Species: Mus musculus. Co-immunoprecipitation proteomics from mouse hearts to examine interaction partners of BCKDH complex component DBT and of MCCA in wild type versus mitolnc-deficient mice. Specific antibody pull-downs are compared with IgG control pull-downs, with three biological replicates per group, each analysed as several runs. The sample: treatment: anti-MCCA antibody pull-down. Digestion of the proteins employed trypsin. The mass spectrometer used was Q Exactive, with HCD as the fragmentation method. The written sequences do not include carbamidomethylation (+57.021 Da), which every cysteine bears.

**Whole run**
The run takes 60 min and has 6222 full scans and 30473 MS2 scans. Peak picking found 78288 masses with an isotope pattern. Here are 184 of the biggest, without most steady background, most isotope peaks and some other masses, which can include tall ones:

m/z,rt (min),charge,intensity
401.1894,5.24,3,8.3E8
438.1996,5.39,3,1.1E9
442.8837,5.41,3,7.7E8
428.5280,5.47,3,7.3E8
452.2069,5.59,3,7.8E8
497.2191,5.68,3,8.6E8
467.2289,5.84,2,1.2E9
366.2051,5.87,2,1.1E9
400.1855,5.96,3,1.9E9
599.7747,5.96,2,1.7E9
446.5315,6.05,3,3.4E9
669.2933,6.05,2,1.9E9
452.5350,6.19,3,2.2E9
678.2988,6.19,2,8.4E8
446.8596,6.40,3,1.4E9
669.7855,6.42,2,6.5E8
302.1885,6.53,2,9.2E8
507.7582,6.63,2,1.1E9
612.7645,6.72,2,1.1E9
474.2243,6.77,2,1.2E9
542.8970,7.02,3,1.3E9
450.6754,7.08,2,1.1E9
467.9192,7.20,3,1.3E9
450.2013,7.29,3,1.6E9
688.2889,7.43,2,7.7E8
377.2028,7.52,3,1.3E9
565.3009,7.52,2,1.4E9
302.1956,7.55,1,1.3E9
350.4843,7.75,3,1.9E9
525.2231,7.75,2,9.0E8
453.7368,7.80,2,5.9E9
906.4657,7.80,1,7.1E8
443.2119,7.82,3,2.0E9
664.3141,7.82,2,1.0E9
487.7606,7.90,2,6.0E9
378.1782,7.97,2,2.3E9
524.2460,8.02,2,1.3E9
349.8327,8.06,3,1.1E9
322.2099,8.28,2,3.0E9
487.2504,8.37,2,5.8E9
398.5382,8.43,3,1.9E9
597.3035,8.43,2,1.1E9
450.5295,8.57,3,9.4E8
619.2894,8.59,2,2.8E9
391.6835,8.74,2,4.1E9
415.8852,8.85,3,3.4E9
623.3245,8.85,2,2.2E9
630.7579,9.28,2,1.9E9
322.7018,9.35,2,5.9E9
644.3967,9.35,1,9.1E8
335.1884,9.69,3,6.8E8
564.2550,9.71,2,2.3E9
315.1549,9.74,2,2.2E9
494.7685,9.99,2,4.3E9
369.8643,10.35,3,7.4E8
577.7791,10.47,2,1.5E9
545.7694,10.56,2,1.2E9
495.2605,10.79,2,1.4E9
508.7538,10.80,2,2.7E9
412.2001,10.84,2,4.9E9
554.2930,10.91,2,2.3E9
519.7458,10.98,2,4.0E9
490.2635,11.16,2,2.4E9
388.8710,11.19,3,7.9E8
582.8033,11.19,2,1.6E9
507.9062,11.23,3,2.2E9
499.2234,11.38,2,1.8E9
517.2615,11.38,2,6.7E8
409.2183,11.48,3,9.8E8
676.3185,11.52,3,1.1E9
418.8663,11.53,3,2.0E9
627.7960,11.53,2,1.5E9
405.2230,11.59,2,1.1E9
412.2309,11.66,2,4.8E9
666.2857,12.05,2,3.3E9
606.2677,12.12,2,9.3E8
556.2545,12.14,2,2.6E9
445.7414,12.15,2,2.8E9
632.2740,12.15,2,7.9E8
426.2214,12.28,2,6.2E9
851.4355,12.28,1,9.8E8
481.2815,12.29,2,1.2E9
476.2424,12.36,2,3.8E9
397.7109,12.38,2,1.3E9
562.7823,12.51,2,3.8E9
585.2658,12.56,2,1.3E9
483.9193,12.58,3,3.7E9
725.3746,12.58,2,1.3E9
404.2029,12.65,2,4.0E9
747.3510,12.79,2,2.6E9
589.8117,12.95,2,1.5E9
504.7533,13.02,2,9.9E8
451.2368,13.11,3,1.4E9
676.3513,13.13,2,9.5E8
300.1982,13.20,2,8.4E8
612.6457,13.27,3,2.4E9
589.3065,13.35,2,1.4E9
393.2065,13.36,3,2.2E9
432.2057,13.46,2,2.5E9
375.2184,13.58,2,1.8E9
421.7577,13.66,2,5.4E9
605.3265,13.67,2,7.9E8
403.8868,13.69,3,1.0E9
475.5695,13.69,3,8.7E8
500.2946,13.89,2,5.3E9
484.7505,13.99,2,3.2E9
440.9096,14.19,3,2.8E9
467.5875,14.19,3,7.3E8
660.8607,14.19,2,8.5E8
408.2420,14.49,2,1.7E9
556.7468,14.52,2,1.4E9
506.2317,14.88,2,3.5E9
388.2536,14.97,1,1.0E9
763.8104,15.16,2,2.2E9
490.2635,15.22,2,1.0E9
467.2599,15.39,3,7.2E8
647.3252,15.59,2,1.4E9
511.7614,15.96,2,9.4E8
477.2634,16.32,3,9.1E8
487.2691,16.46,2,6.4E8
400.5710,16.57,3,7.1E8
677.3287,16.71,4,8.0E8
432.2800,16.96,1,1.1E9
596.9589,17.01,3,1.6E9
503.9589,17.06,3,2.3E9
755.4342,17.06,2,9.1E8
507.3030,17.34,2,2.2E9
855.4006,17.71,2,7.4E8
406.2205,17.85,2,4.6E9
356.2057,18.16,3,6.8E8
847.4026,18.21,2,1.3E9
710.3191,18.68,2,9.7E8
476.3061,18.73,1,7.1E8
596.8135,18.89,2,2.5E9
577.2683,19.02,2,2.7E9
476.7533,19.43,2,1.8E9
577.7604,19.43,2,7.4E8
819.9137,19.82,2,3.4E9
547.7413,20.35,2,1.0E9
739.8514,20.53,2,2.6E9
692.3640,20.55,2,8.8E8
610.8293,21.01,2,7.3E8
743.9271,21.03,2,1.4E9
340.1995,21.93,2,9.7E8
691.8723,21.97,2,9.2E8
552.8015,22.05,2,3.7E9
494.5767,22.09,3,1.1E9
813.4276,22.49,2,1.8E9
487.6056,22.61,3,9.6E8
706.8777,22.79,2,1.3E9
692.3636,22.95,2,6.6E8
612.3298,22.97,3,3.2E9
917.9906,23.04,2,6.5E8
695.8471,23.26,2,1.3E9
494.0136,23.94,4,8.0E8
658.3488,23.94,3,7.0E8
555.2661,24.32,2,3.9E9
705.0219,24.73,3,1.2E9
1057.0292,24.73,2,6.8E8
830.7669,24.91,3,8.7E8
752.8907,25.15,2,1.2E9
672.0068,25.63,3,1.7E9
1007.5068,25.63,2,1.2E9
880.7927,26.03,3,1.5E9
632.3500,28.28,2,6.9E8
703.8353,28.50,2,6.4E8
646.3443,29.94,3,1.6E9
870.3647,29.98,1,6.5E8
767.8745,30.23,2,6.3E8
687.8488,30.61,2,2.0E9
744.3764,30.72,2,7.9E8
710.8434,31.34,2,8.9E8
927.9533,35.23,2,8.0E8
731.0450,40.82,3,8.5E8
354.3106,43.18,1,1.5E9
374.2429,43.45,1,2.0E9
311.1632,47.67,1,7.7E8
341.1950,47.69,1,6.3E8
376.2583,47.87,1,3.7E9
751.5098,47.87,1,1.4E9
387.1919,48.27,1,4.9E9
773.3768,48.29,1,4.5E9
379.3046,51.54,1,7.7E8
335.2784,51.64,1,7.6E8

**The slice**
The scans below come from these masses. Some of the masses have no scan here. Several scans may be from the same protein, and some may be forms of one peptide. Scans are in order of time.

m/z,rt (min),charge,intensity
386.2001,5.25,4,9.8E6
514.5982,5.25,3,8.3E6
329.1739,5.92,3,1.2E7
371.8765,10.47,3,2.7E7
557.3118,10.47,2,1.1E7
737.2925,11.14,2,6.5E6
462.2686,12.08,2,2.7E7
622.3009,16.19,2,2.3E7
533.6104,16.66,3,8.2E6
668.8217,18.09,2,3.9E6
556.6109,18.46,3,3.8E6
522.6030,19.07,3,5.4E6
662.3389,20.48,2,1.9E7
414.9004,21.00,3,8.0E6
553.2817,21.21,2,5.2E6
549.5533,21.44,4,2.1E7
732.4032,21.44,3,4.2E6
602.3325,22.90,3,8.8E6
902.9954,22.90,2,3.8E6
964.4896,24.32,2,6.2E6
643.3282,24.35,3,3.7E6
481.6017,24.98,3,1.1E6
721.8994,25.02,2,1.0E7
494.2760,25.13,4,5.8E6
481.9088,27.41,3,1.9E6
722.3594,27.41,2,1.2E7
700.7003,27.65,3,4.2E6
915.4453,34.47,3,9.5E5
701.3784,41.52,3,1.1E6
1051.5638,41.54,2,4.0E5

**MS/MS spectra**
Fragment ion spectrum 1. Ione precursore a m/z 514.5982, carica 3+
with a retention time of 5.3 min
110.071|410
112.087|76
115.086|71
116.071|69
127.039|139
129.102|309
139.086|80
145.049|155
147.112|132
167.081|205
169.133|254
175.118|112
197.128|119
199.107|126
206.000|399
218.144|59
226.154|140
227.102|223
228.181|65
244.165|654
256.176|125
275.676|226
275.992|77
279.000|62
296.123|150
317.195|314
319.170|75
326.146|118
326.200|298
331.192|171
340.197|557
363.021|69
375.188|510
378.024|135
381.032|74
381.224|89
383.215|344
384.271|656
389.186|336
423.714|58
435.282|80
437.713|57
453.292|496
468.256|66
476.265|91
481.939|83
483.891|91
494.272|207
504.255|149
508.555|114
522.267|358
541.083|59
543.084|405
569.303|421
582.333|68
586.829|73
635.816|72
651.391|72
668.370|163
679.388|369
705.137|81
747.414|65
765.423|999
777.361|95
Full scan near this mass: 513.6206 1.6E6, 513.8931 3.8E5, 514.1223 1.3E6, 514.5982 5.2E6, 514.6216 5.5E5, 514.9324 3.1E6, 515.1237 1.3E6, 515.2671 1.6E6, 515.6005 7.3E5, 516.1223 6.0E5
Assignments:
147.11 → y1
244.17 → y2
381.22 → y3
468.26 → y4
569.30 → y5
668.37 → y6
765.42 → y7
383.22 → y7++
256.18 → b2
384.27 → b3
777.36 → b6
389.19 → b6++
437.71 → b7++
129.10 → y1-H2O
226.15 → y2-H2O
747.41 → y7-H2O
453.29 → b4-H3PO4
275.68 → b5-H3PO4++
679.39 → b6-H3PO4
340.20 → b6-H3PO4++
228.18 → a2
481.94 → p-H3PO4+++
169.13 → int(PV-CO)
197.13 → int(PV)
199.11 → int(PE-CO)
227.10 → int(PE)
326.15 → int(TSH)
522.27 → int(PVTSH)
110.07 → imm(H)
112.09 → imm(R-NH3)
Potential peptides:
- RVKS(+79.97)PEPVTSHPK: secure, 98%

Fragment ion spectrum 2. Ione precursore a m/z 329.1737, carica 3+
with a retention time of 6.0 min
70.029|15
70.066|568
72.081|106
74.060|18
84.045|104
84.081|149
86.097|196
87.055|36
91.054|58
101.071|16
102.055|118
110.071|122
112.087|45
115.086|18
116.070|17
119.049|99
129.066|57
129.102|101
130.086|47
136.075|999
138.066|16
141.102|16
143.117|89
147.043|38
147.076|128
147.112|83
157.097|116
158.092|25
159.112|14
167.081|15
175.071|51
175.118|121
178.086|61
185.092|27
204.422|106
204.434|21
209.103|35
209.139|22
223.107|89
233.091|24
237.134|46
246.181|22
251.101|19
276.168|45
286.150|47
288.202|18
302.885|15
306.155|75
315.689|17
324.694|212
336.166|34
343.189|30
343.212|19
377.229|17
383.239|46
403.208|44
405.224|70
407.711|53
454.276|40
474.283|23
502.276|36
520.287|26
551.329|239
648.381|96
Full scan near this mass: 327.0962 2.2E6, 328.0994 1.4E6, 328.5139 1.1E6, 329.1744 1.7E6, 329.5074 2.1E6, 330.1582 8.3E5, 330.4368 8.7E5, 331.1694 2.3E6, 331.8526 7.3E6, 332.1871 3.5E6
Assignments:
147.11 → y1
74.06 → y1++
246.18 → y2
383.24 → y3
454.28 → y4
551.33 → y5
276.17 → y5++
648.38 → y6
324.69 → y6++
251.10 → b2
129.10 → y1-H2O
130.09 → y1-NH3
233.09 → b2-H2O
223.11 → a2
147.08 → int(SS-CO)
157.10 → int(SP-CO)
167.08 → int(SP-H2O)
175.07 → int(SS)
185.09 → int(SP)
209.10 → int(AH)
209.14 → int(HV-CO)
237.13 → int(HV)
306.16 → int(PAH)
403.21 → int(PPAH)
405.22 → int(PAHV)
502.28 → int(PPAHV)
70.07 → imm(P)
72.08 → imm(V)
84.08 → imm(K-NH3)
110.07 → imm(H)
136.08 → imm(Y)
Potential peptides:
- YSSPPAHVK: secure, 99%

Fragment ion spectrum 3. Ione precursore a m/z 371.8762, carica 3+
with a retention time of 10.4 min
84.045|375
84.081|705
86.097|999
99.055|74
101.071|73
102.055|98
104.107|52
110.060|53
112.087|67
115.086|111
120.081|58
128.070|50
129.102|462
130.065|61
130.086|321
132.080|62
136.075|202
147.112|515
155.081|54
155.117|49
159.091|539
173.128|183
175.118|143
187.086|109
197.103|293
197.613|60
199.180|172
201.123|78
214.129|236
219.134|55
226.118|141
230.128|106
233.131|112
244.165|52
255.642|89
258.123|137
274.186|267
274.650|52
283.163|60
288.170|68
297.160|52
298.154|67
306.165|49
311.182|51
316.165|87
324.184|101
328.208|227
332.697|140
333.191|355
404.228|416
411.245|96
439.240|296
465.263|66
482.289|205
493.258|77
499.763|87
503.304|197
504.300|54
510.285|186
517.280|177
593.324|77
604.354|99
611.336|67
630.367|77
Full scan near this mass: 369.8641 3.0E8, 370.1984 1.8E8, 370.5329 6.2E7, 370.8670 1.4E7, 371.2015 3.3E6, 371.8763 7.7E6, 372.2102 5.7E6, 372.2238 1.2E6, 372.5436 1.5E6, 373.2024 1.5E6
Assignments:
147.11 → y1
333.19 → y2
404.23 → y3
214.13 → b2
311.18 → b3
439.24 → b4
255.64 → b5++
306.17 → b6++
129.10 → y1-H2O
130.09 → y1-NH3
316.17 → y2-NH3
197.10 → b2-NH3
99.06 → b2-NH3++
297.16 → b6-H2O++
411.25 → a4
84.05 → imm(Q-NH3)
84.08 → imm(K-NH3)
101.07 → imm(Q)
112.09 → imm(R-NH3)
159.09 → imm(W)
Potential peptides:
- GRPQATVAWK: secure, 99%

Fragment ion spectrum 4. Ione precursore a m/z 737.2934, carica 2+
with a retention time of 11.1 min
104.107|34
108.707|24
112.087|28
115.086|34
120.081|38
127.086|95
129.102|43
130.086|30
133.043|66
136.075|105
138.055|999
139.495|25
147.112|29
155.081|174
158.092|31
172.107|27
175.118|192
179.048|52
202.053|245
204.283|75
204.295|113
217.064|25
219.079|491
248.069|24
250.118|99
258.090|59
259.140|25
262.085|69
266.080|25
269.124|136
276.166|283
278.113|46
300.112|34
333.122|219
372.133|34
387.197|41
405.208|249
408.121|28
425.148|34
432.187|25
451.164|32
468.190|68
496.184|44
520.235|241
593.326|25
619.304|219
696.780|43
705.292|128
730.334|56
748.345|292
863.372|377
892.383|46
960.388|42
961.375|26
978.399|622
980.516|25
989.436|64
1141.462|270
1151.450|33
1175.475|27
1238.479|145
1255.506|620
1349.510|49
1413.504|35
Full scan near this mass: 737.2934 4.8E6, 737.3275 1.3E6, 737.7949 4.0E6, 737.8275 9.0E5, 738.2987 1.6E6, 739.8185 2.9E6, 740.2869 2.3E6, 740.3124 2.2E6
Assignments:
175.12 → y1
276.17 → y2
405.21 → y3
520.24 → y4
619.30 → y5
748.35 → y6
863.37 → y7
432.19 → y7++
978.40 → y8
1141.46 → y9
1255.51 → y10
219.08 → b2
333.12 → b3
496.18 → b4
158.09 → y1-NH3
259.14 → y2-NH3
387.20 → y3-H2O
730.33 → y6-H2O
960.39 → y8-H2O
961.38 → y8-NH3
1238.48 → y10-NH3
155.08 → b2-CH4SO
269.12 → b3-CH4SO
468.19 → a4
705.29 → p-CH4SO++
250.12 → int(NY-CO)
262.09 → int(M(+15.99)N)
278.11 → int(NY)
425.15 → int(M(+15.99)NY)
112.09 → imm(R-NH3)
136.08 → imm(Y)
Potential peptides:
- AM(+15.99)NYDDEVDETR: secure, 99%

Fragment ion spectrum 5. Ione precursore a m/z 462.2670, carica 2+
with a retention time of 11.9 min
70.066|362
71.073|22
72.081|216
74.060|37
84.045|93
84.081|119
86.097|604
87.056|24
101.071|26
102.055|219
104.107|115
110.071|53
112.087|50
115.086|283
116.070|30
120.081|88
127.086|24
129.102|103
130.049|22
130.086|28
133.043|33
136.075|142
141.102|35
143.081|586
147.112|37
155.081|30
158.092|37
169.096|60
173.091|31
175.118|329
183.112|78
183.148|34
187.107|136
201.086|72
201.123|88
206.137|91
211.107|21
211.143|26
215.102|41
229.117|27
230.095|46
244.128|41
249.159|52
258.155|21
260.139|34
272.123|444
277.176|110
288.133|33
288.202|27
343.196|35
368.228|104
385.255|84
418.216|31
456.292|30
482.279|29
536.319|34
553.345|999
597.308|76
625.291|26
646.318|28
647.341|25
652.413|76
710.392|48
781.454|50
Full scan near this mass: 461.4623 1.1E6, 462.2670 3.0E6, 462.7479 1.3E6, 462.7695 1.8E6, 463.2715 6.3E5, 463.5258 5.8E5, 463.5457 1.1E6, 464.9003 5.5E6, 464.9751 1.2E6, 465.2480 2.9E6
Assignments:
175.12 → y1
288.20 → y2
385.26 → y3
456.29 → y4
553.35 → y5
277.18 → y5++
652.41 → y6
781.45 → y7
143.08 → b2
272.12 → b3
158.09 → y1-NH3
368.23 → y3-NH3
536.32 → y5-NH3
115.09 → a2
244.13 → a3
141.10 → int(PA-CO)
169.10 → int(PA)
173.09 → int(AE-CO)
183.15 → int(PI-CO)
201.09 → int(AE)
201.12 → int(EV-CO)
211.11 → int(EV-H2O)
211.14 → int(PI)
229.12 → int(EV)
70.07 → imm(P)
72.08 → imm(V)
84.05 → imm(E-H2O)
86.10 → imm(L/I)
102.06 → imm(E)
112.09 → imm(R-NH3)
Potential peptides:
- AAEVPAPIR: secure, 99%

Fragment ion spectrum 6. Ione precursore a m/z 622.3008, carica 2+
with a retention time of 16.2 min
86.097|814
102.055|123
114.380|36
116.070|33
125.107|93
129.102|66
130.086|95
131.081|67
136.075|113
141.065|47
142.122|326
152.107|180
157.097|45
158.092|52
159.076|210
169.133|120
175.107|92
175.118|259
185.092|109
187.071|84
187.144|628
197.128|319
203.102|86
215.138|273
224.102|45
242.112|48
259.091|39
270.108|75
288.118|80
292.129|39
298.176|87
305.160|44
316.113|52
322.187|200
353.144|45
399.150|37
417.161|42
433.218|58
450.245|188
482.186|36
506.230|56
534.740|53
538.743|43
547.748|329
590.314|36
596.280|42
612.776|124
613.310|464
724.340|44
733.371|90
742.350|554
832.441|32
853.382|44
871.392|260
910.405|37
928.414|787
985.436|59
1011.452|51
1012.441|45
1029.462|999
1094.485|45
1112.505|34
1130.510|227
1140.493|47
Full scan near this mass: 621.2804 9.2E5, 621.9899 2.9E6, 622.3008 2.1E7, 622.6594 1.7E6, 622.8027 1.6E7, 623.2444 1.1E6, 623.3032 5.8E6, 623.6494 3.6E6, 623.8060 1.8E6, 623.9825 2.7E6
Assignments:
175.12 → y1
322.19 → y2
450.25 → y3
613.31 → y4
742.35 → y5
871.39 → y6
928.41 → y7
1029.46 → y8
1130.51 → y9
215.14 → b2
158.09 → y1-NH3
305.16 → y2-NH3
433.22 → y3-NH3
596.28 → y4-NH3
724.34 → y5-H2O
853.38 → y6-H2O
910.41 → y7-H2O
1011.45 → y8-H2O
1012.44 → y8-NH3
506.23 → y8-H2O++
1112.51 → y9-H2O
197.13 → b2-H2O
298.18 → b3-H2O
187.14 → a2
131.08 → int(TG-CO)
141.07 → int(TG-H2O)
159.08 → int(TG)
175.11 → int(TT-CO)
185.09 → int(TT-H2O)
187.07 → int(GE)
203.10 → int(TT)
259.09 → int(EE)
270.11 → int(TGE-H2O)
288.12 → int(TGE)
292.13 → int(YQ)
316.11 → int(GEE)
417.16 → int(TGEE)
86.10 → imm(L/I)
102.06 → imm(E)
136.08 → imm(Y)
Potential peptides:
- LTTGEEYQFR: secure, 99%

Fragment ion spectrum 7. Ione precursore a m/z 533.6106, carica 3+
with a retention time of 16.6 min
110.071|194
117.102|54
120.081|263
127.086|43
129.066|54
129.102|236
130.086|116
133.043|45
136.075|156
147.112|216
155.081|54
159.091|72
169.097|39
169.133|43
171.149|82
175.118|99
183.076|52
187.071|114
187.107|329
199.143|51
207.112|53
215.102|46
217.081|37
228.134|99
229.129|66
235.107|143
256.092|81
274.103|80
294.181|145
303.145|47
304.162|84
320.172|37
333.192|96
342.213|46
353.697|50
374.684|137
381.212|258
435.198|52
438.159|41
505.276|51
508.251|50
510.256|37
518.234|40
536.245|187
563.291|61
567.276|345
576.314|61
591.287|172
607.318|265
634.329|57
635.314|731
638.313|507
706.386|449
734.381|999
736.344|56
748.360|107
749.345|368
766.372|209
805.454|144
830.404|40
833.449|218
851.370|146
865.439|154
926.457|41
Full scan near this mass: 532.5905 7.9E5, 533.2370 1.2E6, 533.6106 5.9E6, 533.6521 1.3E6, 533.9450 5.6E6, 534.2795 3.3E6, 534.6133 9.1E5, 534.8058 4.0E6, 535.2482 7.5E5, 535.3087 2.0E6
Assignments:
147.11 → y1
294.18 → y2
381.21 → y3
510.26 → y4
567.28 → y5
638.31 → y6
766.37 → y7
865.44 → y8
320.17 → b2
435.20 → b3
536.25 → b4
635.31 → b5
734.38 → b6
833.45 → b7
129.10 → y1-H2O
130.09 → y1-NH3
748.36 → y7-H2O
749.35 → y7-NH3
374.68 → y7-H2O++
303.15 → b2-NH3
518.23 → b4-H2O
508.25 → a4
607.32 → a5
706.39 → a6
805.45 → a7
129.07 → int(AG)
171.15 → int(VV-CO)
187.07 → int(GE)
199.14 → int(VV)
207.11 → int(SF-CO)
217.08 → int(DT)
228.13 → int(VQ)
235.11 → int(SF)
256.09 → int(GES-H2O)
274.10 → int(GES)
120.08 → imm(F)
136.08 → imm(Y)
Potential peptides:
- YRDTVVVQAGESFK: secure, 99%

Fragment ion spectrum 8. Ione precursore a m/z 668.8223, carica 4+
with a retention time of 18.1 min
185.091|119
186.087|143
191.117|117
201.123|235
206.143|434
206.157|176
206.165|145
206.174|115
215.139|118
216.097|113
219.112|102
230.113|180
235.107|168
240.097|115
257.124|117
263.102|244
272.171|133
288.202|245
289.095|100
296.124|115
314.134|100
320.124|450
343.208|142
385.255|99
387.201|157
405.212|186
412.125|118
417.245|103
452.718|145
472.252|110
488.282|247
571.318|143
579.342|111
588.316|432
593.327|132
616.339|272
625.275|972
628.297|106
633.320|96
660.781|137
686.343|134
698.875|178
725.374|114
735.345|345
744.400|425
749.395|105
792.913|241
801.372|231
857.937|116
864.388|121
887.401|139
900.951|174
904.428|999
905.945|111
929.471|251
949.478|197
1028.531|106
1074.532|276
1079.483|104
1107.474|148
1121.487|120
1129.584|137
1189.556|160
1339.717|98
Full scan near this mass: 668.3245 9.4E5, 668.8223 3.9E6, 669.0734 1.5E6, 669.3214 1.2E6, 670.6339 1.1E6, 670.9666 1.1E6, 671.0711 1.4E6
Assignments:
272.17 → y2
343.21 → y3
472.25 → y4
571.32 → y5
686.34 → y6
801.37 → y7
929.47 → y8
1028.53 → y9
1129.58 → y10
1339.72 → y12
698.88 → y13++
749.40 → y14++
792.91 → y15++
900.95 → y17++
949.48 → y18++
633.32 → y18+++
186.09 → b2
257.12 → b3
240.10 → b3-NH3
296.12 → int(SEP-H2O)
314.13 → int(SEP)
Potential peptides:
- NAADSVSEPSESTGPITVKDDVEAPR via the M+1 peak: secure, 99%

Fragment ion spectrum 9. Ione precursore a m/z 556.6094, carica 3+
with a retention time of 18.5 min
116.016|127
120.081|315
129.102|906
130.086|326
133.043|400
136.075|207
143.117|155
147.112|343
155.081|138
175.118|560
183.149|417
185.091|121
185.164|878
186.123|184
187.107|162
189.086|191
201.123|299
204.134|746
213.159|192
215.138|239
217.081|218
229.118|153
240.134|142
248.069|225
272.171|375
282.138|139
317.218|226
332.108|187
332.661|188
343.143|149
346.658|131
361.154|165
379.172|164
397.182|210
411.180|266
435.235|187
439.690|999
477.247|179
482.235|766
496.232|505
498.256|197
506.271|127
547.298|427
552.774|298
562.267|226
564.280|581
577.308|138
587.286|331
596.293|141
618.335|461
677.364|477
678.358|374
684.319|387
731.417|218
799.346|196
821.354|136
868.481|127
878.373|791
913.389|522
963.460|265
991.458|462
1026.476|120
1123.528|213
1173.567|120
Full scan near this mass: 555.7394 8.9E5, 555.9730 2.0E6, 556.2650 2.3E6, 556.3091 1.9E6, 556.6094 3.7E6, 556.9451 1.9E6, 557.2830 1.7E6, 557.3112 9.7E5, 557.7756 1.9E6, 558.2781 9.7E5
Assignments:
147.11 → y1
204.13 → y2
317.22 → y3
477.25 → y4
564.28 → y5
677.36 → y6
282.14 → b5++
346.66 → b6++
821.35 → b7
411.18 → b7++
878.37 → b8
439.69 → b8++
991.46 → b9
496.23 → b9++
552.77 → b10++
596.29 → b11++
129.10 → y1-H2O
130.09 → y1-NH3
186.12 → y2-H2O
187.11 → y2-NH3
1173.57 → b11-H2O
587.29 → b11-H2O++
155.08 → a2
963.46 → a9
343.14 → int(LSC-H2O)
361.15 → int(LSC)
133.04 → imm(C(cam))
Potential peptides:
- (-17.03)-QASHREEGILSCIGK: secure, 99%

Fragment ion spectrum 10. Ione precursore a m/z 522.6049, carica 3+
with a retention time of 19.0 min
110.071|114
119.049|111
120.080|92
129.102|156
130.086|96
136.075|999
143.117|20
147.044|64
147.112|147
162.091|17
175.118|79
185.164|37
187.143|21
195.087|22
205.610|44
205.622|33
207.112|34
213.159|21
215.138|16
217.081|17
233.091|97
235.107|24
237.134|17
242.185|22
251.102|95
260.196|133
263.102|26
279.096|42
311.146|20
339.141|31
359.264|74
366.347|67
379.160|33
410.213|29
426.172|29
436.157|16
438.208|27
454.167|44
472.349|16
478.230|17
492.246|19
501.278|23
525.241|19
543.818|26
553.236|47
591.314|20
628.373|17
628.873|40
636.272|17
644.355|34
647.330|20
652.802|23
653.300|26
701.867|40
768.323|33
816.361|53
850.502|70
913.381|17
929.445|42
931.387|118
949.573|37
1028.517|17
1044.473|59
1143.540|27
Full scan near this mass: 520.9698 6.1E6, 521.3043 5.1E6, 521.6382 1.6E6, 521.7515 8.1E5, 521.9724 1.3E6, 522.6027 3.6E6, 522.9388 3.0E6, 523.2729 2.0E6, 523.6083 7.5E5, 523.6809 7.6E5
Assignments:
147.11 → y1
260.20 → y2
359.26 → y3
472.35 → y4
850.50 → y7
949.57 → y8
543.82 → y9++
644.36 → y12++
701.87 → y13++
279.10 → b2
931.39 → b9
129.10 → y1-H2O
130.09 → y1-NH3
242.19 → y2-H2O
913.38 → b9-H2O
251.10 → a2
185.16 → int(IV-CO)
213.16 → int(IV)
237.13 → int(HV)
339.14 → int(GGSH)
379.16 → int(TNY)
478.23 → int(VTNY)
492.25 → int(TNYI)
110.07 → imm(H)
136.08 → imm(Y)
Potential peptides:
- YDGGSHVTNYIVLK: secure, 99%

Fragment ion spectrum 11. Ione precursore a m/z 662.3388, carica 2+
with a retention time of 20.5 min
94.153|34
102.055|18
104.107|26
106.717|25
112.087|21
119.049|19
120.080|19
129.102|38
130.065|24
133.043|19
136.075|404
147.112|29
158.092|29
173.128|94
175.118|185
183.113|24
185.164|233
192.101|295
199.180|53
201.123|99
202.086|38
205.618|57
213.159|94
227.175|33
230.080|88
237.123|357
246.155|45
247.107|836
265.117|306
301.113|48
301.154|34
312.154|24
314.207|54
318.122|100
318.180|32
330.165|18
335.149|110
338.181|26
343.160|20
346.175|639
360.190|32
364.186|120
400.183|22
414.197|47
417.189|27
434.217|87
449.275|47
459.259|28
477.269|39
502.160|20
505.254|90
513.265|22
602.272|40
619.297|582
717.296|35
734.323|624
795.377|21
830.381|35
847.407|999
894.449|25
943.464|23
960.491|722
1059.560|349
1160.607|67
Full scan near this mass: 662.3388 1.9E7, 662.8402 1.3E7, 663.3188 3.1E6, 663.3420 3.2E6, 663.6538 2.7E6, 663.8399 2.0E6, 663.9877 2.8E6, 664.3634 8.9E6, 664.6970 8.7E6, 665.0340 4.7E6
Assignments:
175.12 → y1
335.15 → y2
434.22 → y3
505.25 → y4
619.30 → y5
734.32 → y6
847.41 → y7
960.49 → y8
1059.56 → y9
1160.61 → y10
265.12 → b2
364.19 → b3
477.27 → b4
158.09 → y1-NH3
318.12 → y2-NH3
417.19 → y3-NH3
602.27 → y5-NH3
717.30 → y6-NH3
830.38 → y7-NH3
943.46 → y8-NH3
247.11 → b2-H2O
346.18 → b3-H2O
459.26 → b4-H2O
237.12 → a2
449.28 → a4
173.13 → int(TV-CO)
183.11 → int(TV-H2O)
185.16 → int(VI-CO)
199.18 → int(IL-CO)
201.12 → int(TV)
213.16 → int(VI)
227.18 → int(IL)
301.11 → int(DNA)
314.21 → int(TVI)
343.16 → int(LDN)
400.18 → int(DNAV)
414.20 → int(LDNA)
112.09 → imm(R-NH3)
133.04 → imm(C(cam))
136.08 → imm(Y)
Potential peptides:
- YTVILDNAVCR: secure, 99%

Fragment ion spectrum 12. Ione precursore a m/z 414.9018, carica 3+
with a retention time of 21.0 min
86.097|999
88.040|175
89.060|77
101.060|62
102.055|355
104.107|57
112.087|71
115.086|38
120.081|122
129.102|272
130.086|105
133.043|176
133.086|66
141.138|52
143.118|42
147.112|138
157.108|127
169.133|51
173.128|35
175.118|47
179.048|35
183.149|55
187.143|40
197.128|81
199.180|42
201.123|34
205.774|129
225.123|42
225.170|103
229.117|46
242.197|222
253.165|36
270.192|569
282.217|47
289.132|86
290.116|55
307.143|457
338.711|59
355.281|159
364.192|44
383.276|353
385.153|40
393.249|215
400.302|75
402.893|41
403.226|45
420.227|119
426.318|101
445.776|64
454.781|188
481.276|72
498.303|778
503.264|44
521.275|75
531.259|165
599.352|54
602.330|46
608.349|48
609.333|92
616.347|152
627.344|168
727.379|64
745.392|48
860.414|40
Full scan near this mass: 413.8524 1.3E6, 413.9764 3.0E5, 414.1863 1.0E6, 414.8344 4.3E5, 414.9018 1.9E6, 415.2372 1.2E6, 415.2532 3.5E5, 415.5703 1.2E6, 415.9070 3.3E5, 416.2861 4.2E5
Assignments:
147.11 → y1
307.14 → y2
420.23 → y3
503.26 → y4
616.35 → y5
745.39 → y6
860.41 → y7
270.19 → b2
383.28 → b3
498.30 → b4
627.34 → b5
129.10 → y1-H2O
130.09 → y1-NH3
289.13 → y2-H2O
290.12 → y2-NH3
727.38 → y6-H2O
364.19 → y6-H2O++
253.17 → b2-NH3
481.28 → b4-NH3
609.33 → b5-H2O
403.23 → b7-H2O++
242.20 → a2
355.28 → a3
599.35 → a5
169.13 → int(LT(-18.01)-CO)
197.13 → int(LT(-18.01))
201.12 → int(LD-CO)
229.12 → int(LD)
86.10 → imm(L/I)
88.04 → imm(D)
102.06 → imm(E)
112.09 → imm(R-NH3)
133.04 → imm(C(cam))
Potential peptides:
- RILDELT(-18.01)LCK: favoured, 75%
- RILDE(-18.01)LTLCK: outside chance, 5%

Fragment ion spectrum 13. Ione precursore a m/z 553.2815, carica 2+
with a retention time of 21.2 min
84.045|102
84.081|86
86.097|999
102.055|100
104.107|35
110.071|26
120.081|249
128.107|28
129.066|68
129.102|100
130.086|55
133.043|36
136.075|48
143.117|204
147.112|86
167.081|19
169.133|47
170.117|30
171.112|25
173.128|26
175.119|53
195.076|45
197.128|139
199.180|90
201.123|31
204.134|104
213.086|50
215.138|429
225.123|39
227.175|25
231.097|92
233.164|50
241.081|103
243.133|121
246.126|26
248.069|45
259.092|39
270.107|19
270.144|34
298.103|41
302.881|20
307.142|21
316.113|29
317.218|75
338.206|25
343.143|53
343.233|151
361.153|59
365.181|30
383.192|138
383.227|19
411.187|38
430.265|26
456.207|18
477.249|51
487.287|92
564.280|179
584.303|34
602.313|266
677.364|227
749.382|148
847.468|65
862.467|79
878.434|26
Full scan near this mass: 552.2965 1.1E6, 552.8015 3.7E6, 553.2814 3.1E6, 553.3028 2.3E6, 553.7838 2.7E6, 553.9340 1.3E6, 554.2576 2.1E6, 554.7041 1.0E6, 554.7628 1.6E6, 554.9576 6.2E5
Relative to scan 9, this peptide measures about 562.26 Da lighter. Recurring here: that scan's y1, y2, y3, y4, y5 and y6. Shifted by that mass: scan 9's b7 to 259.09 (b2 here), b8 to 316.11 (b3 here).
Assignments:
147.11 → y1
204.13 → y2
317.22 → y3
477.25 → y4
564.28 → y5
677.36 → y6
847.47 → y8
259.09 → b2
316.11 → b3
129.10 → y1-H2O
130.09 → y1-NH3
241.08 → b2-H2O
298.10 → b3-H2O
411.19 → b4-H2O
102.06 → a1
231.10 → a2
343.14 → int(LSC-H2O)
361.15 → int(LSC)
84.05 → imm(E-H2O)
84.08 → imm(K-NH3)
86.10 → imm(L/I)
133.04 → imm(C(cam))
Potential peptides:
- EEGILSCIGK: secure, 99%

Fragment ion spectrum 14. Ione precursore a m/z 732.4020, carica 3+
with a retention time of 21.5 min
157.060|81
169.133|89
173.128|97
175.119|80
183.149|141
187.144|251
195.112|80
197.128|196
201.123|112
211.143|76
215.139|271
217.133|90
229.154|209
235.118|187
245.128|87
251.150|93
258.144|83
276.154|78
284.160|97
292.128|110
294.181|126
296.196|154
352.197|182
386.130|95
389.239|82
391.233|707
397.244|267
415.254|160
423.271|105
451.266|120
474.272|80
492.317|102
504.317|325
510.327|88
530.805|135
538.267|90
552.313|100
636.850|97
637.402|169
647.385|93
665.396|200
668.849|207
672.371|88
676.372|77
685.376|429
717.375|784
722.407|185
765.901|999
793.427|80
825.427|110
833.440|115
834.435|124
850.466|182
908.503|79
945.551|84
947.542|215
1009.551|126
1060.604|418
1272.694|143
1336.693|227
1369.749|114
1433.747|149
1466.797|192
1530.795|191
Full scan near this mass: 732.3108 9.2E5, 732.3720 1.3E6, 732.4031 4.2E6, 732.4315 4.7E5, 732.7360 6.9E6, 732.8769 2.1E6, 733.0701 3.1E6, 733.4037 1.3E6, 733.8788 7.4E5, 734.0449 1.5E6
Assignments:
294.18 → y2
538.27 → y4
908.50 → y7
1009.55 → y8
1336.69 → y11
668.85 → y11++
1433.75 → y12
717.38 → y12++
1530.80 → y13
765.90 → y13++
834.44 → y14++
215.14 → b2
415.25 → b4
665.40 → b6
474.27 → y4-CH4SO
945.55 → y8-CH4SO
1272.69 → y11-CH4SO
636.85 → y11-CH4SO++
1369.75 → y12-CH4SO
685.38 → y12-CH4SO++
1466.80 → y13-CH4SO
825.43 → y14-H2O++
197.13 → b2-H2O
296.20 → b3-H2O
397.24 → b4-H2O
510.33 → b5-H2O
647.39 → b6-H2O
187.14 → a2
637.40 → a6
173.13 → int(TV-CO)
195.11 → int(PP)
201.12 → int(TV)
235.12 → int(HP)
251.15 → int(LH)
352.20 → int(TLH)
451.27 → int(VTLH)
Potential peptides:
- LTVTLHPPPTETTLRPM(+15.99)FK: secure, 99%
Apparently also in the isolation window: SDGGSPIQGYIIEK (2+), giving y2 276.15, y3 389.24, y6 722.41, y7 850.47, y9 1060.60

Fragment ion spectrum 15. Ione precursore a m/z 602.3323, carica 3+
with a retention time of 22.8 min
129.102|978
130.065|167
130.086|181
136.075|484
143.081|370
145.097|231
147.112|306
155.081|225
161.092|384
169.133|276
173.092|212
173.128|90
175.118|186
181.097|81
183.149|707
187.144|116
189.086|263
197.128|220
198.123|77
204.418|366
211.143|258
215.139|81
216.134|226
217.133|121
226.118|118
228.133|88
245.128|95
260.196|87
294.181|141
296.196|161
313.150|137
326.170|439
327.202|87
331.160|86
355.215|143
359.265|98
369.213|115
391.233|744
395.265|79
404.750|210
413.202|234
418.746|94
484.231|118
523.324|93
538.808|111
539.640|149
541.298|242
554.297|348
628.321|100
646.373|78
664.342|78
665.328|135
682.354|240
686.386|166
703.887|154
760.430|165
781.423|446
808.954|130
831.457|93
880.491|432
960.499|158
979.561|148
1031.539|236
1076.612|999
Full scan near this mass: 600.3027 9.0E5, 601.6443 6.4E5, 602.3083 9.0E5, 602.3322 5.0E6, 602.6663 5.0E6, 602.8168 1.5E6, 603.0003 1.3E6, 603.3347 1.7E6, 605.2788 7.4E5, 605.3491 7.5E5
Assignments:
147.11 → y1
294.18 → y2
391.23 → y3
554.30 → y4
682.35 → y5
781.42 → y6
880.49 → y7
979.56 → y8
1076.61 → y9
538.81 → y9++
646.37 → y11++
703.89 → y12++
760.43 → y13++
808.95 → y14++
539.64 → y14+++
189.09 → b2
129.10 → y1-H2O
130.09 → y1-NH3
665.33 → y5-NH3
161.09 → a2
169.13 → int(PV-CO)
183.15 → int(PL-CO)
197.13 → int(PV)
198.12 → int(SK-H2O)
211.14 → int(PL)
216.13 → int(SK)
217.13 → int(PF-CO)
228.13 → int(VQ)
245.13 → int(PF)
296.20 → int(PVV)
313.15 → int(DSK-H2O)
326.17 → int(PLD)
327.20 → int(VVQ)
331.16 → int(DSK)
395.27 → int(PVVV)
413.20 → int(PLDS)
523.32 → int(PVVVQ)
541.30 → int(PLDSK)
686.39 → int(PVVVQY)
136.08 → imm(Y)
Potential peptides:
- STPLDSKPVVVQYPFK: secure, 99%

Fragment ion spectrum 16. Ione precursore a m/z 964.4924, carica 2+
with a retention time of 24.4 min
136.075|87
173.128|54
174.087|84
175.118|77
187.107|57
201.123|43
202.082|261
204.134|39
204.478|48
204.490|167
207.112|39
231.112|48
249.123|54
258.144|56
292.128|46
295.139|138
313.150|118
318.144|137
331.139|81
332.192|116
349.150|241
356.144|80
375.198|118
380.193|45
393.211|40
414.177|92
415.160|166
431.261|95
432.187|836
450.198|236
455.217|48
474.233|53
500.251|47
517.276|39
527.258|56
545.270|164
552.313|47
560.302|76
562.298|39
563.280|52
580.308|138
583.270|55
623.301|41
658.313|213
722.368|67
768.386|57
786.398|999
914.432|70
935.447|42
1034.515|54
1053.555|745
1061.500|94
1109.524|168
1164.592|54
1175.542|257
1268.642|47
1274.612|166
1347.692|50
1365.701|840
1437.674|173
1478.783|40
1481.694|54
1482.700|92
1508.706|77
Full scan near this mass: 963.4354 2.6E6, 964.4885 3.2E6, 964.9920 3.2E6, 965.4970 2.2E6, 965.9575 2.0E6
Assignments:
204.13 → y2
332.19 → y4
431.26 → y5
560.30 → y6
786.40 → y8
1053.56 → y11
1268.64 → y13
1365.70 → y14
1478.78 → y15
202.08 → b2
349.15 → b3
450.20 → b4
563.28 → b5
187.11 → y2-NH3
258.14 → y3-NH3
768.39 → y8-H2O
1164.59 → y12-NH3
1347.69 → y14-H2O
331.14 → b3-H2O
432.19 → b4-H2O
545.27 → b5-H2O
174.09 → a2
231.11 → int(FT-H2O)
249.12 → int(FT)
295.14 → int(PSQ-H2O)
313.15 → int(PSQ)
356.14 → int(PEE)
580.31 → int(PSQPGI)
583.27 → int(PEEVGA)
623.30 → int(PGIPEE)
Potential peptides:
- NSFTIPSQPGIPEEVGAGK: secure, 99%

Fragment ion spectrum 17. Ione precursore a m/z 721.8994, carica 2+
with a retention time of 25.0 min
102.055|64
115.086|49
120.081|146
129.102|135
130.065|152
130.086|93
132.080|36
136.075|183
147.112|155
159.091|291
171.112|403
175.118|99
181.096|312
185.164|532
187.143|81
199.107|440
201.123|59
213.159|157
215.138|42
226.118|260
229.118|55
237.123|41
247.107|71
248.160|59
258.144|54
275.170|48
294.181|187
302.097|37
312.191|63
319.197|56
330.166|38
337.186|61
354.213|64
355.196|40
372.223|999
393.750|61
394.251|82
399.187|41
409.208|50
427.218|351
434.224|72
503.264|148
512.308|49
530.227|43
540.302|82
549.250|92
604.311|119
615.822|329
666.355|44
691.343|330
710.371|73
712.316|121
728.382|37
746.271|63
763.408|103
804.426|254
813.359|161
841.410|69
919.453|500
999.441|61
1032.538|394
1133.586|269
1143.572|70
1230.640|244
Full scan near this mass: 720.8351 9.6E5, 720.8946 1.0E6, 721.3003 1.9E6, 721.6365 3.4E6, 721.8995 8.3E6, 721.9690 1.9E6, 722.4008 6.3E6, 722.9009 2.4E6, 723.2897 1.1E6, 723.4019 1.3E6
Assignments:
147.11 → y1
275.17 → y2
372.22 → y3
503.26 → y4
604.31 → y5
691.34 → y6
804.43 → y7
919.45 → y8
1032.54 → y9
1133.59 → y10
1230.64 → y11
615.82 → y11++
213.16 → b2
129.10 → y1-H2O
130.09 → y1-NH3
258.14 → y2-NH3
354.21 → y3-H2O
355.20 → y3-NH3
185.16 → a2
171.11 → int(PT-CO)
181.10 → int(PT-H2O)
187.14 → int(TI-CO)
199.11 → int(PT)
201.12 → int(LS)
215.14 → int(TI)
226.12 → int(PQ)
229.12 → int(ID)
294.18 → int(LPT-H2O)
312.19 → int(LPT)
330.17 → int(TID)
427.22 → int(PTID)
540.30 → int(PTIDL)
Potential peptides:
- VLPTIDLSTMPQK: secure, 99%

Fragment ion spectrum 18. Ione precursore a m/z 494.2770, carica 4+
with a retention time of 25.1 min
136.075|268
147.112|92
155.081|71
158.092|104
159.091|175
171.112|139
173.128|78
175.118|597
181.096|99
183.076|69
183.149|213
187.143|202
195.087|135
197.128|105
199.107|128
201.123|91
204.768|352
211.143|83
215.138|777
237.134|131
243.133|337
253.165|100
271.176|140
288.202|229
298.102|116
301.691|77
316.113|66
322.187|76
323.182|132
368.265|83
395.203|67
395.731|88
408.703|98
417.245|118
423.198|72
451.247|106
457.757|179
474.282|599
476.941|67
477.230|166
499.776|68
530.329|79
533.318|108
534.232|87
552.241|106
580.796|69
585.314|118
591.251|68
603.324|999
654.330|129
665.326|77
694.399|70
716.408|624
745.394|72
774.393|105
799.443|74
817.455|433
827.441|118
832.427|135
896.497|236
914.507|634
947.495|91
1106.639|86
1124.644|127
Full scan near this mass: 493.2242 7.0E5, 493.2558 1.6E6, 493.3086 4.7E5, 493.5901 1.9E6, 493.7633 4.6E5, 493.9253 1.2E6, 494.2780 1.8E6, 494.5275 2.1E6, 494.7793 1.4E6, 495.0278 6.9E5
Assignments:
175.12 → y1
288.20 → y2
474.28 → y3
603.32 → y4
716.41 → y5
817.46 → y6
914.51 → y7
457.76 → y7++
1124.64 → y9
243.13 → b2
665.33 → b6
947.50 → b9
158.09 → y1-NH3
271.18 → y2-NH3
585.31 → y4-H2O
799.44 → y6-H2O
896.50 → y7-H2O
1106.64 → y9-H2O
832.43 → b8-H2O
215.14 → a2
171.11 → int(PT-CO)
181.10 → int(PT-H2O)
183.15 → int(PL-CO)
195.09 → int(HG)
199.11 → int(PT)
211.14 → int(PL)
237.13 → int(VH)
298.10 → int(EAD-H2O)
316.11 → int(EAD)
323.18 → int(HGK)
423.20 → int(ADVH)
159.09 → imm(W)
Potential peptides:
- LEADVHGKPLPTIEWLR: secure, 99%

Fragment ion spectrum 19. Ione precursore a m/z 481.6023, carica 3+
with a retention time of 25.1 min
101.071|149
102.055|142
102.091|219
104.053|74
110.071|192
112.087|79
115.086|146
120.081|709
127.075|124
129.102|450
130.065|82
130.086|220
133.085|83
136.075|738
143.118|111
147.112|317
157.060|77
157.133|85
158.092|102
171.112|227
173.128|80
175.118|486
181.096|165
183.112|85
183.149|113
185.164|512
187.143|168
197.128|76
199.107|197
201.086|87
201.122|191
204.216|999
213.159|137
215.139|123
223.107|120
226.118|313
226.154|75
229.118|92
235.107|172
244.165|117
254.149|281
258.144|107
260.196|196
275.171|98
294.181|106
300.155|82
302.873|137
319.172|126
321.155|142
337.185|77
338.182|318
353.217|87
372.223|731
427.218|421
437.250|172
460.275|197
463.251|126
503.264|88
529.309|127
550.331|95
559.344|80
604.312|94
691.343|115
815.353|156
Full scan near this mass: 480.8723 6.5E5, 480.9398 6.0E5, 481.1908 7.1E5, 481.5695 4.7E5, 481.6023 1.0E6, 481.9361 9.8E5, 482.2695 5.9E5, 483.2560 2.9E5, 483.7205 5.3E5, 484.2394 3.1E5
The same neutral mass as scan 17, at another charge and at about the same time. Shared peaks include scan 17's b2, y1, y2, y3, y4, y5 and y6.
Assignments:
147.11 → y1
275.17 → y2
372.22 → y3
503.26 → y4
604.31 → y5
691.34 → y6
213.16 → b2
129.10 → y1-H2O
130.09 → y1-NH3
258.14 → y2-NH3
185.16 → a2
101.07 → imm(Q)
104.05 → imm(M)
Potential peptides:
- VLPTIDLSTMPQK: secure, 99%

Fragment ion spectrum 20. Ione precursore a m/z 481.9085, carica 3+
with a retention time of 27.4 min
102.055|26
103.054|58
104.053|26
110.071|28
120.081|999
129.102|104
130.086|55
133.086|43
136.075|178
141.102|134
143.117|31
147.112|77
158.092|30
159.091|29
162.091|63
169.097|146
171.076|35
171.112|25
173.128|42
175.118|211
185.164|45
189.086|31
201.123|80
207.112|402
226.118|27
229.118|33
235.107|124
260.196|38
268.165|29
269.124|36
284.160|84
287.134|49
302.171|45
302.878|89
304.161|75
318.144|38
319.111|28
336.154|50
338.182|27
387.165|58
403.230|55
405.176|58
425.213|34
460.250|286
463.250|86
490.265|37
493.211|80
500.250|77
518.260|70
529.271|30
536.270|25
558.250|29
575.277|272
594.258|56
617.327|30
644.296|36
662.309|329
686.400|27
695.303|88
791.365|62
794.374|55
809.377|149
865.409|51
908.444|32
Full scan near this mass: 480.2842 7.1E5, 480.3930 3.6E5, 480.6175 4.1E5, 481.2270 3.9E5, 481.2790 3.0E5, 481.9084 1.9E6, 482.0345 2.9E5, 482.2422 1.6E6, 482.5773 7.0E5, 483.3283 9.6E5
Assignments:
175.12 → y1
304.16 → y2
403.23 → y3
460.25 → y4
575.28 → y5
662.31 → y6
809.38 → y7
908.44 → y8
235.11 → b2
336.15 → b3
536.27 → b5
158.09 → y1-NH3
287.13 → y2-NH3
558.25 → y5-NH3
644.30 → y6-H2O
791.37 → y7-H2O
318.14 → b3-H2O
405.18 → b4-H2O
518.26 → b5-H2O
617.33 → b6-H2O
207.11 → a2
171.08 → int(TS-H2O)
173.13 → int(SL-CO)
189.09 → int(TS)
201.12 → int(SL)
229.12 → int(VE)
284.16 → int(TSL-H2O)
302.17 → int(TSL)
102.06 → imm(E)
120.08 → imm(F)
Potential peptides:
- SFTSLVFSN(+0.98)GVER: secure, 99%

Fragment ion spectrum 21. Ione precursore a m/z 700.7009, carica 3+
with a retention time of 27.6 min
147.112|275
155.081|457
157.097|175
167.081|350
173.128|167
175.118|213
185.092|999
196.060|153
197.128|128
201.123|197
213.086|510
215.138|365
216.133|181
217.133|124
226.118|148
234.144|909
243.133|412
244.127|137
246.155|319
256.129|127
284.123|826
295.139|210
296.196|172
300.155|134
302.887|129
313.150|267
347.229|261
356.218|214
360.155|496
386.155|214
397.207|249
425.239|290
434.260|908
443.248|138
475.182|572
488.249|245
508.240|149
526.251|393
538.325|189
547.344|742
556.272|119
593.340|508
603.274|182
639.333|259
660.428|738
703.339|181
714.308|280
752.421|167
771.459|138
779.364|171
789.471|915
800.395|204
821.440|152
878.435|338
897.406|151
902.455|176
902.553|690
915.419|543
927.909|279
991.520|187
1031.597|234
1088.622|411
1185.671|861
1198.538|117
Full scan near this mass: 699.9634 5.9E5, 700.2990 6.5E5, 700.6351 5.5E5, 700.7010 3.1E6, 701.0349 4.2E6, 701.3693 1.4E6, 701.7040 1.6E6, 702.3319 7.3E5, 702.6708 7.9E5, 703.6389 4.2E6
Assignments:
147.11 → y1
234.14 → y2
347.23 → y3
434.26 → y4
547.34 → y5
660.43 → y6
789.47 → y7
902.55 → y8
1031.60 → y9
1088.62 → y10
1185.67 → y11
593.34 → y11++
213.09 → b2
360.16 → b3
475.18 → b4
603.27 → b5
915.42 → b8
1198.54 → b11
216.13 → y2-H2O
771.46 → y7-H2O
897.41 → b8-H2O
526.25 → b10-H2O++
185.09 → a2
155.08 → int(PG)
173.13 → int(LS-CO)
201.12 → int(LS)
215.14 → int(EL-CO)
226.12 → int(QP)
243.13 → int(EL)
244.13 → int(DK)
284.12 → int(PGE)
295.14 → int(PSQ-H2O)
300.16 → int(GEL)
313.15 → int(PSQ)
356.22 → int(LEI)
397.21 → int(PGEL)
443.25 → int(EILS)
488.25 → int(PFDK)
639.33 → int(PGELEI)
Potential peptides:
- DPFDKPSQPGELEILSISK: secure, 99%

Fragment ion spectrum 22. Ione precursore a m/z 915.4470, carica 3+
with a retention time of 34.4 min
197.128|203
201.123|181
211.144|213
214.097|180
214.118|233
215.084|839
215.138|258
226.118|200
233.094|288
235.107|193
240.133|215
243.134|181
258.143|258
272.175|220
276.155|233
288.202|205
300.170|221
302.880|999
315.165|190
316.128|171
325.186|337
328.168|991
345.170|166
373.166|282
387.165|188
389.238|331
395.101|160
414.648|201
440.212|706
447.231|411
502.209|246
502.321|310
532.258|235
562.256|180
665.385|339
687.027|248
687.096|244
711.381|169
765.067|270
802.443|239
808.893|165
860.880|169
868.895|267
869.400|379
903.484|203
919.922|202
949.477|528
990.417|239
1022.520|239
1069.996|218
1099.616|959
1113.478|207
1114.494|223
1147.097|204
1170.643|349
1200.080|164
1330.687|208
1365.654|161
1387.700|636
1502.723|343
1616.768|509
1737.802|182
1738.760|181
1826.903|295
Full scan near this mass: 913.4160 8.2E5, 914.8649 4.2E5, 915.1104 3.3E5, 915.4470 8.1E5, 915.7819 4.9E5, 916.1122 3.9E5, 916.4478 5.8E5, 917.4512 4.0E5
Assignments:
276.16 → y2
389.24 → y3
502.32 → y4
665.39 → y5
802.44 → y6
903.48 → y7
1099.62 → y9
1170.64 → y10
1330.69 → y11
1387.70 → y12
1502.72 → y13
1616.77 → y14
808.89 → y14++
1826.90 → y16
949.48 → y17++
1200.08 → y20++
233.09 → b2
532.26 → b4
258.14 → y2-H2O
215.08 → b2-H2O
328.17 → b3-H2O
1113.48 → b19-NH3++
197.13 → int(PV)
201.12 → int(VT)
211.14 → int(PL)
215.14 → int(TL)
243.13 → int(IE)
272.18 → int(LW-CO)
300.17 → int(LW)
316.13 → int(WE)
325.19 → int(PLN)
345.17 → int(WW-CO)
373.17 → int(WW)
387.17 → int(WEA)
440.21 → int(PLND)
502.21 → int(WWE)
711.38 → int(PVTHYI)
Potential peptides:
- MTLWWEAPLNDGCAPVTHYIIEK: secure, 99%

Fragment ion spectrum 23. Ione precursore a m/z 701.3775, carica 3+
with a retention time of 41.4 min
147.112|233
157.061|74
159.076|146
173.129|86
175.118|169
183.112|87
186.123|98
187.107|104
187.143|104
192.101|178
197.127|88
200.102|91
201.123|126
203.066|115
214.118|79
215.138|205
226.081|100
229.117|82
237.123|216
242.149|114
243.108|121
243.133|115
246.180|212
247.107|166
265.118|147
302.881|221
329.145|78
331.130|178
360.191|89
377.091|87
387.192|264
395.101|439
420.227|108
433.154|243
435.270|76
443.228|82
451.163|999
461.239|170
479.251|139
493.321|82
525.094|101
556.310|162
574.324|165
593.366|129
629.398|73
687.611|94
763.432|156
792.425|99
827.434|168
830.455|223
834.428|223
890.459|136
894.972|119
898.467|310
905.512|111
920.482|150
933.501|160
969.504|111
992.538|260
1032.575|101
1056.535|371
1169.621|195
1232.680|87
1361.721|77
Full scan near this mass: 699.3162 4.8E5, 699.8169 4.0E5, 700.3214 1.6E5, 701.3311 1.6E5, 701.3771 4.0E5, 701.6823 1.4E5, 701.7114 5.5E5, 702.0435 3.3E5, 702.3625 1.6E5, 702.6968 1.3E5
Assignments:
147.11 → y1
246.18 → y2
173.13 → y3++
593.37 → y5
827.43 → y7
898.47 → y8
969.50 → y9
1056.54 → y10
1169.62 → y11
265.12 → b2
479.25 → b4
834.43 → b7
933.50 → b8
763.43 → y7-CH4SO
992.54 → y10-CH4SO
247.11 → b2-H2O
360.19 → b3-H2O
461.24 → b4-H2O
574.32 → b5-H2O
237.12 → a2
905.51 → a8
Potential peptides:
- YTLTIQNVLSAASM(+15.99)TFVVK: secure, 99%

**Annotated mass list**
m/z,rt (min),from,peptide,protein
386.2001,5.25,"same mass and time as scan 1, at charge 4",RVKS(+79.97)PEPVTSHPK,Ttn
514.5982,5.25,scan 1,RVKS(+79.97)PEPVTSHPK,Ttn
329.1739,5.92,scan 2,YSSPPAHVK,Ttn
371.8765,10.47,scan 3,GRPQATVAWK,Ttn
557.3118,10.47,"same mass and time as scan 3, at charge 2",GRPQATVAWK,Ttn
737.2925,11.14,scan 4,AM(+15.99)NYDDEVDETR,Ttn
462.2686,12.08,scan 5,AAEVPAPIR,Ttn
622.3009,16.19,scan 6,LTTGEEYQFR,Ttn
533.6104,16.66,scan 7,YRDTVVVQAGESFK,Ttn
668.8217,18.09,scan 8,NAADSVSEPSESTGPITVKDDVEAPR via the M+1 peak,Ttn
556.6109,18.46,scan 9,(-17.03)-QASHREEGILSCIGK,Ttn
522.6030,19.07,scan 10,YDGGSHVTNYIVLK,Ttn
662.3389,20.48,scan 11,YTVILDNAVCR,Ttn
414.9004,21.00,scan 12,RILDELT(-18.01)LCK (uncertain),-
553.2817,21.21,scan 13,EEGILSCIGK,Ttn
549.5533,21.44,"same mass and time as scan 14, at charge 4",LTVTLHPPPTETTLRPM(+15.99)FK,Ttn
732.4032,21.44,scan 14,LTVTLHPPPTETTLRPM(+15.99)FK,Ttn
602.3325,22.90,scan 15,STPLDSKPVVVQYPFK,Ttn
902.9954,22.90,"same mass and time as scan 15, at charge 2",STPLDSKPVVVQYPFK,Ttn
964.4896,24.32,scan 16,NSFTIPSQPGIPEEVGAGK,Ttn
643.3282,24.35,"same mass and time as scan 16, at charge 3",NSFTIPSQPGIPEEVGAGK,Ttn
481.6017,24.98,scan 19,VLPTIDLSTMPQK,Ttn
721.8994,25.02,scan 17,VLPTIDLSTMPQK,Ttn
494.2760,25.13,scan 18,LEADVHGKPLPTIEWLR,Ttn
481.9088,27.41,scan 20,SFTSLVFSN(+0.98)GVER,Ttn
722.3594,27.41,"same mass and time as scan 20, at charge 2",SFTSLVFSN(+0.98)GVER,Ttn
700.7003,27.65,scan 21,DPFDKPSQPGELEILSISK,Ttn
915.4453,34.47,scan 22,MTLWWEAPLNDGCAPVTHYIIEK,Ttn
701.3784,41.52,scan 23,YTLTIQNVLSAASM(+15.99)TFVVK,Ttn
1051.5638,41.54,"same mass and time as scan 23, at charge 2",YTLTIQNVLSAASM(+15.99)TFVVK,Ttn

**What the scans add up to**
- Scans 1, 2, 3, 4, 5, 6, 7, 8, 9, 10, 11, 13, 14, 15, 16, 17, 18, 19, 20, 21, 22 and 23: 21 peptides of Titin (Ttn, A2ASS6). These scans cover residues 24338-24351, 25434-25450, 26277-26292, 27209-27218, 27552-27577, 28044-28062, 28385-28398, 28423-28432, 29248-29256, 29423-29433, 29858-29880, 31024-31042, 31523-31535, 32215-32233, 32870-32882, 33010-33021, 33568-33586, 33931-33939, 34473-34485 and 34887-34901 of its 35213 residues.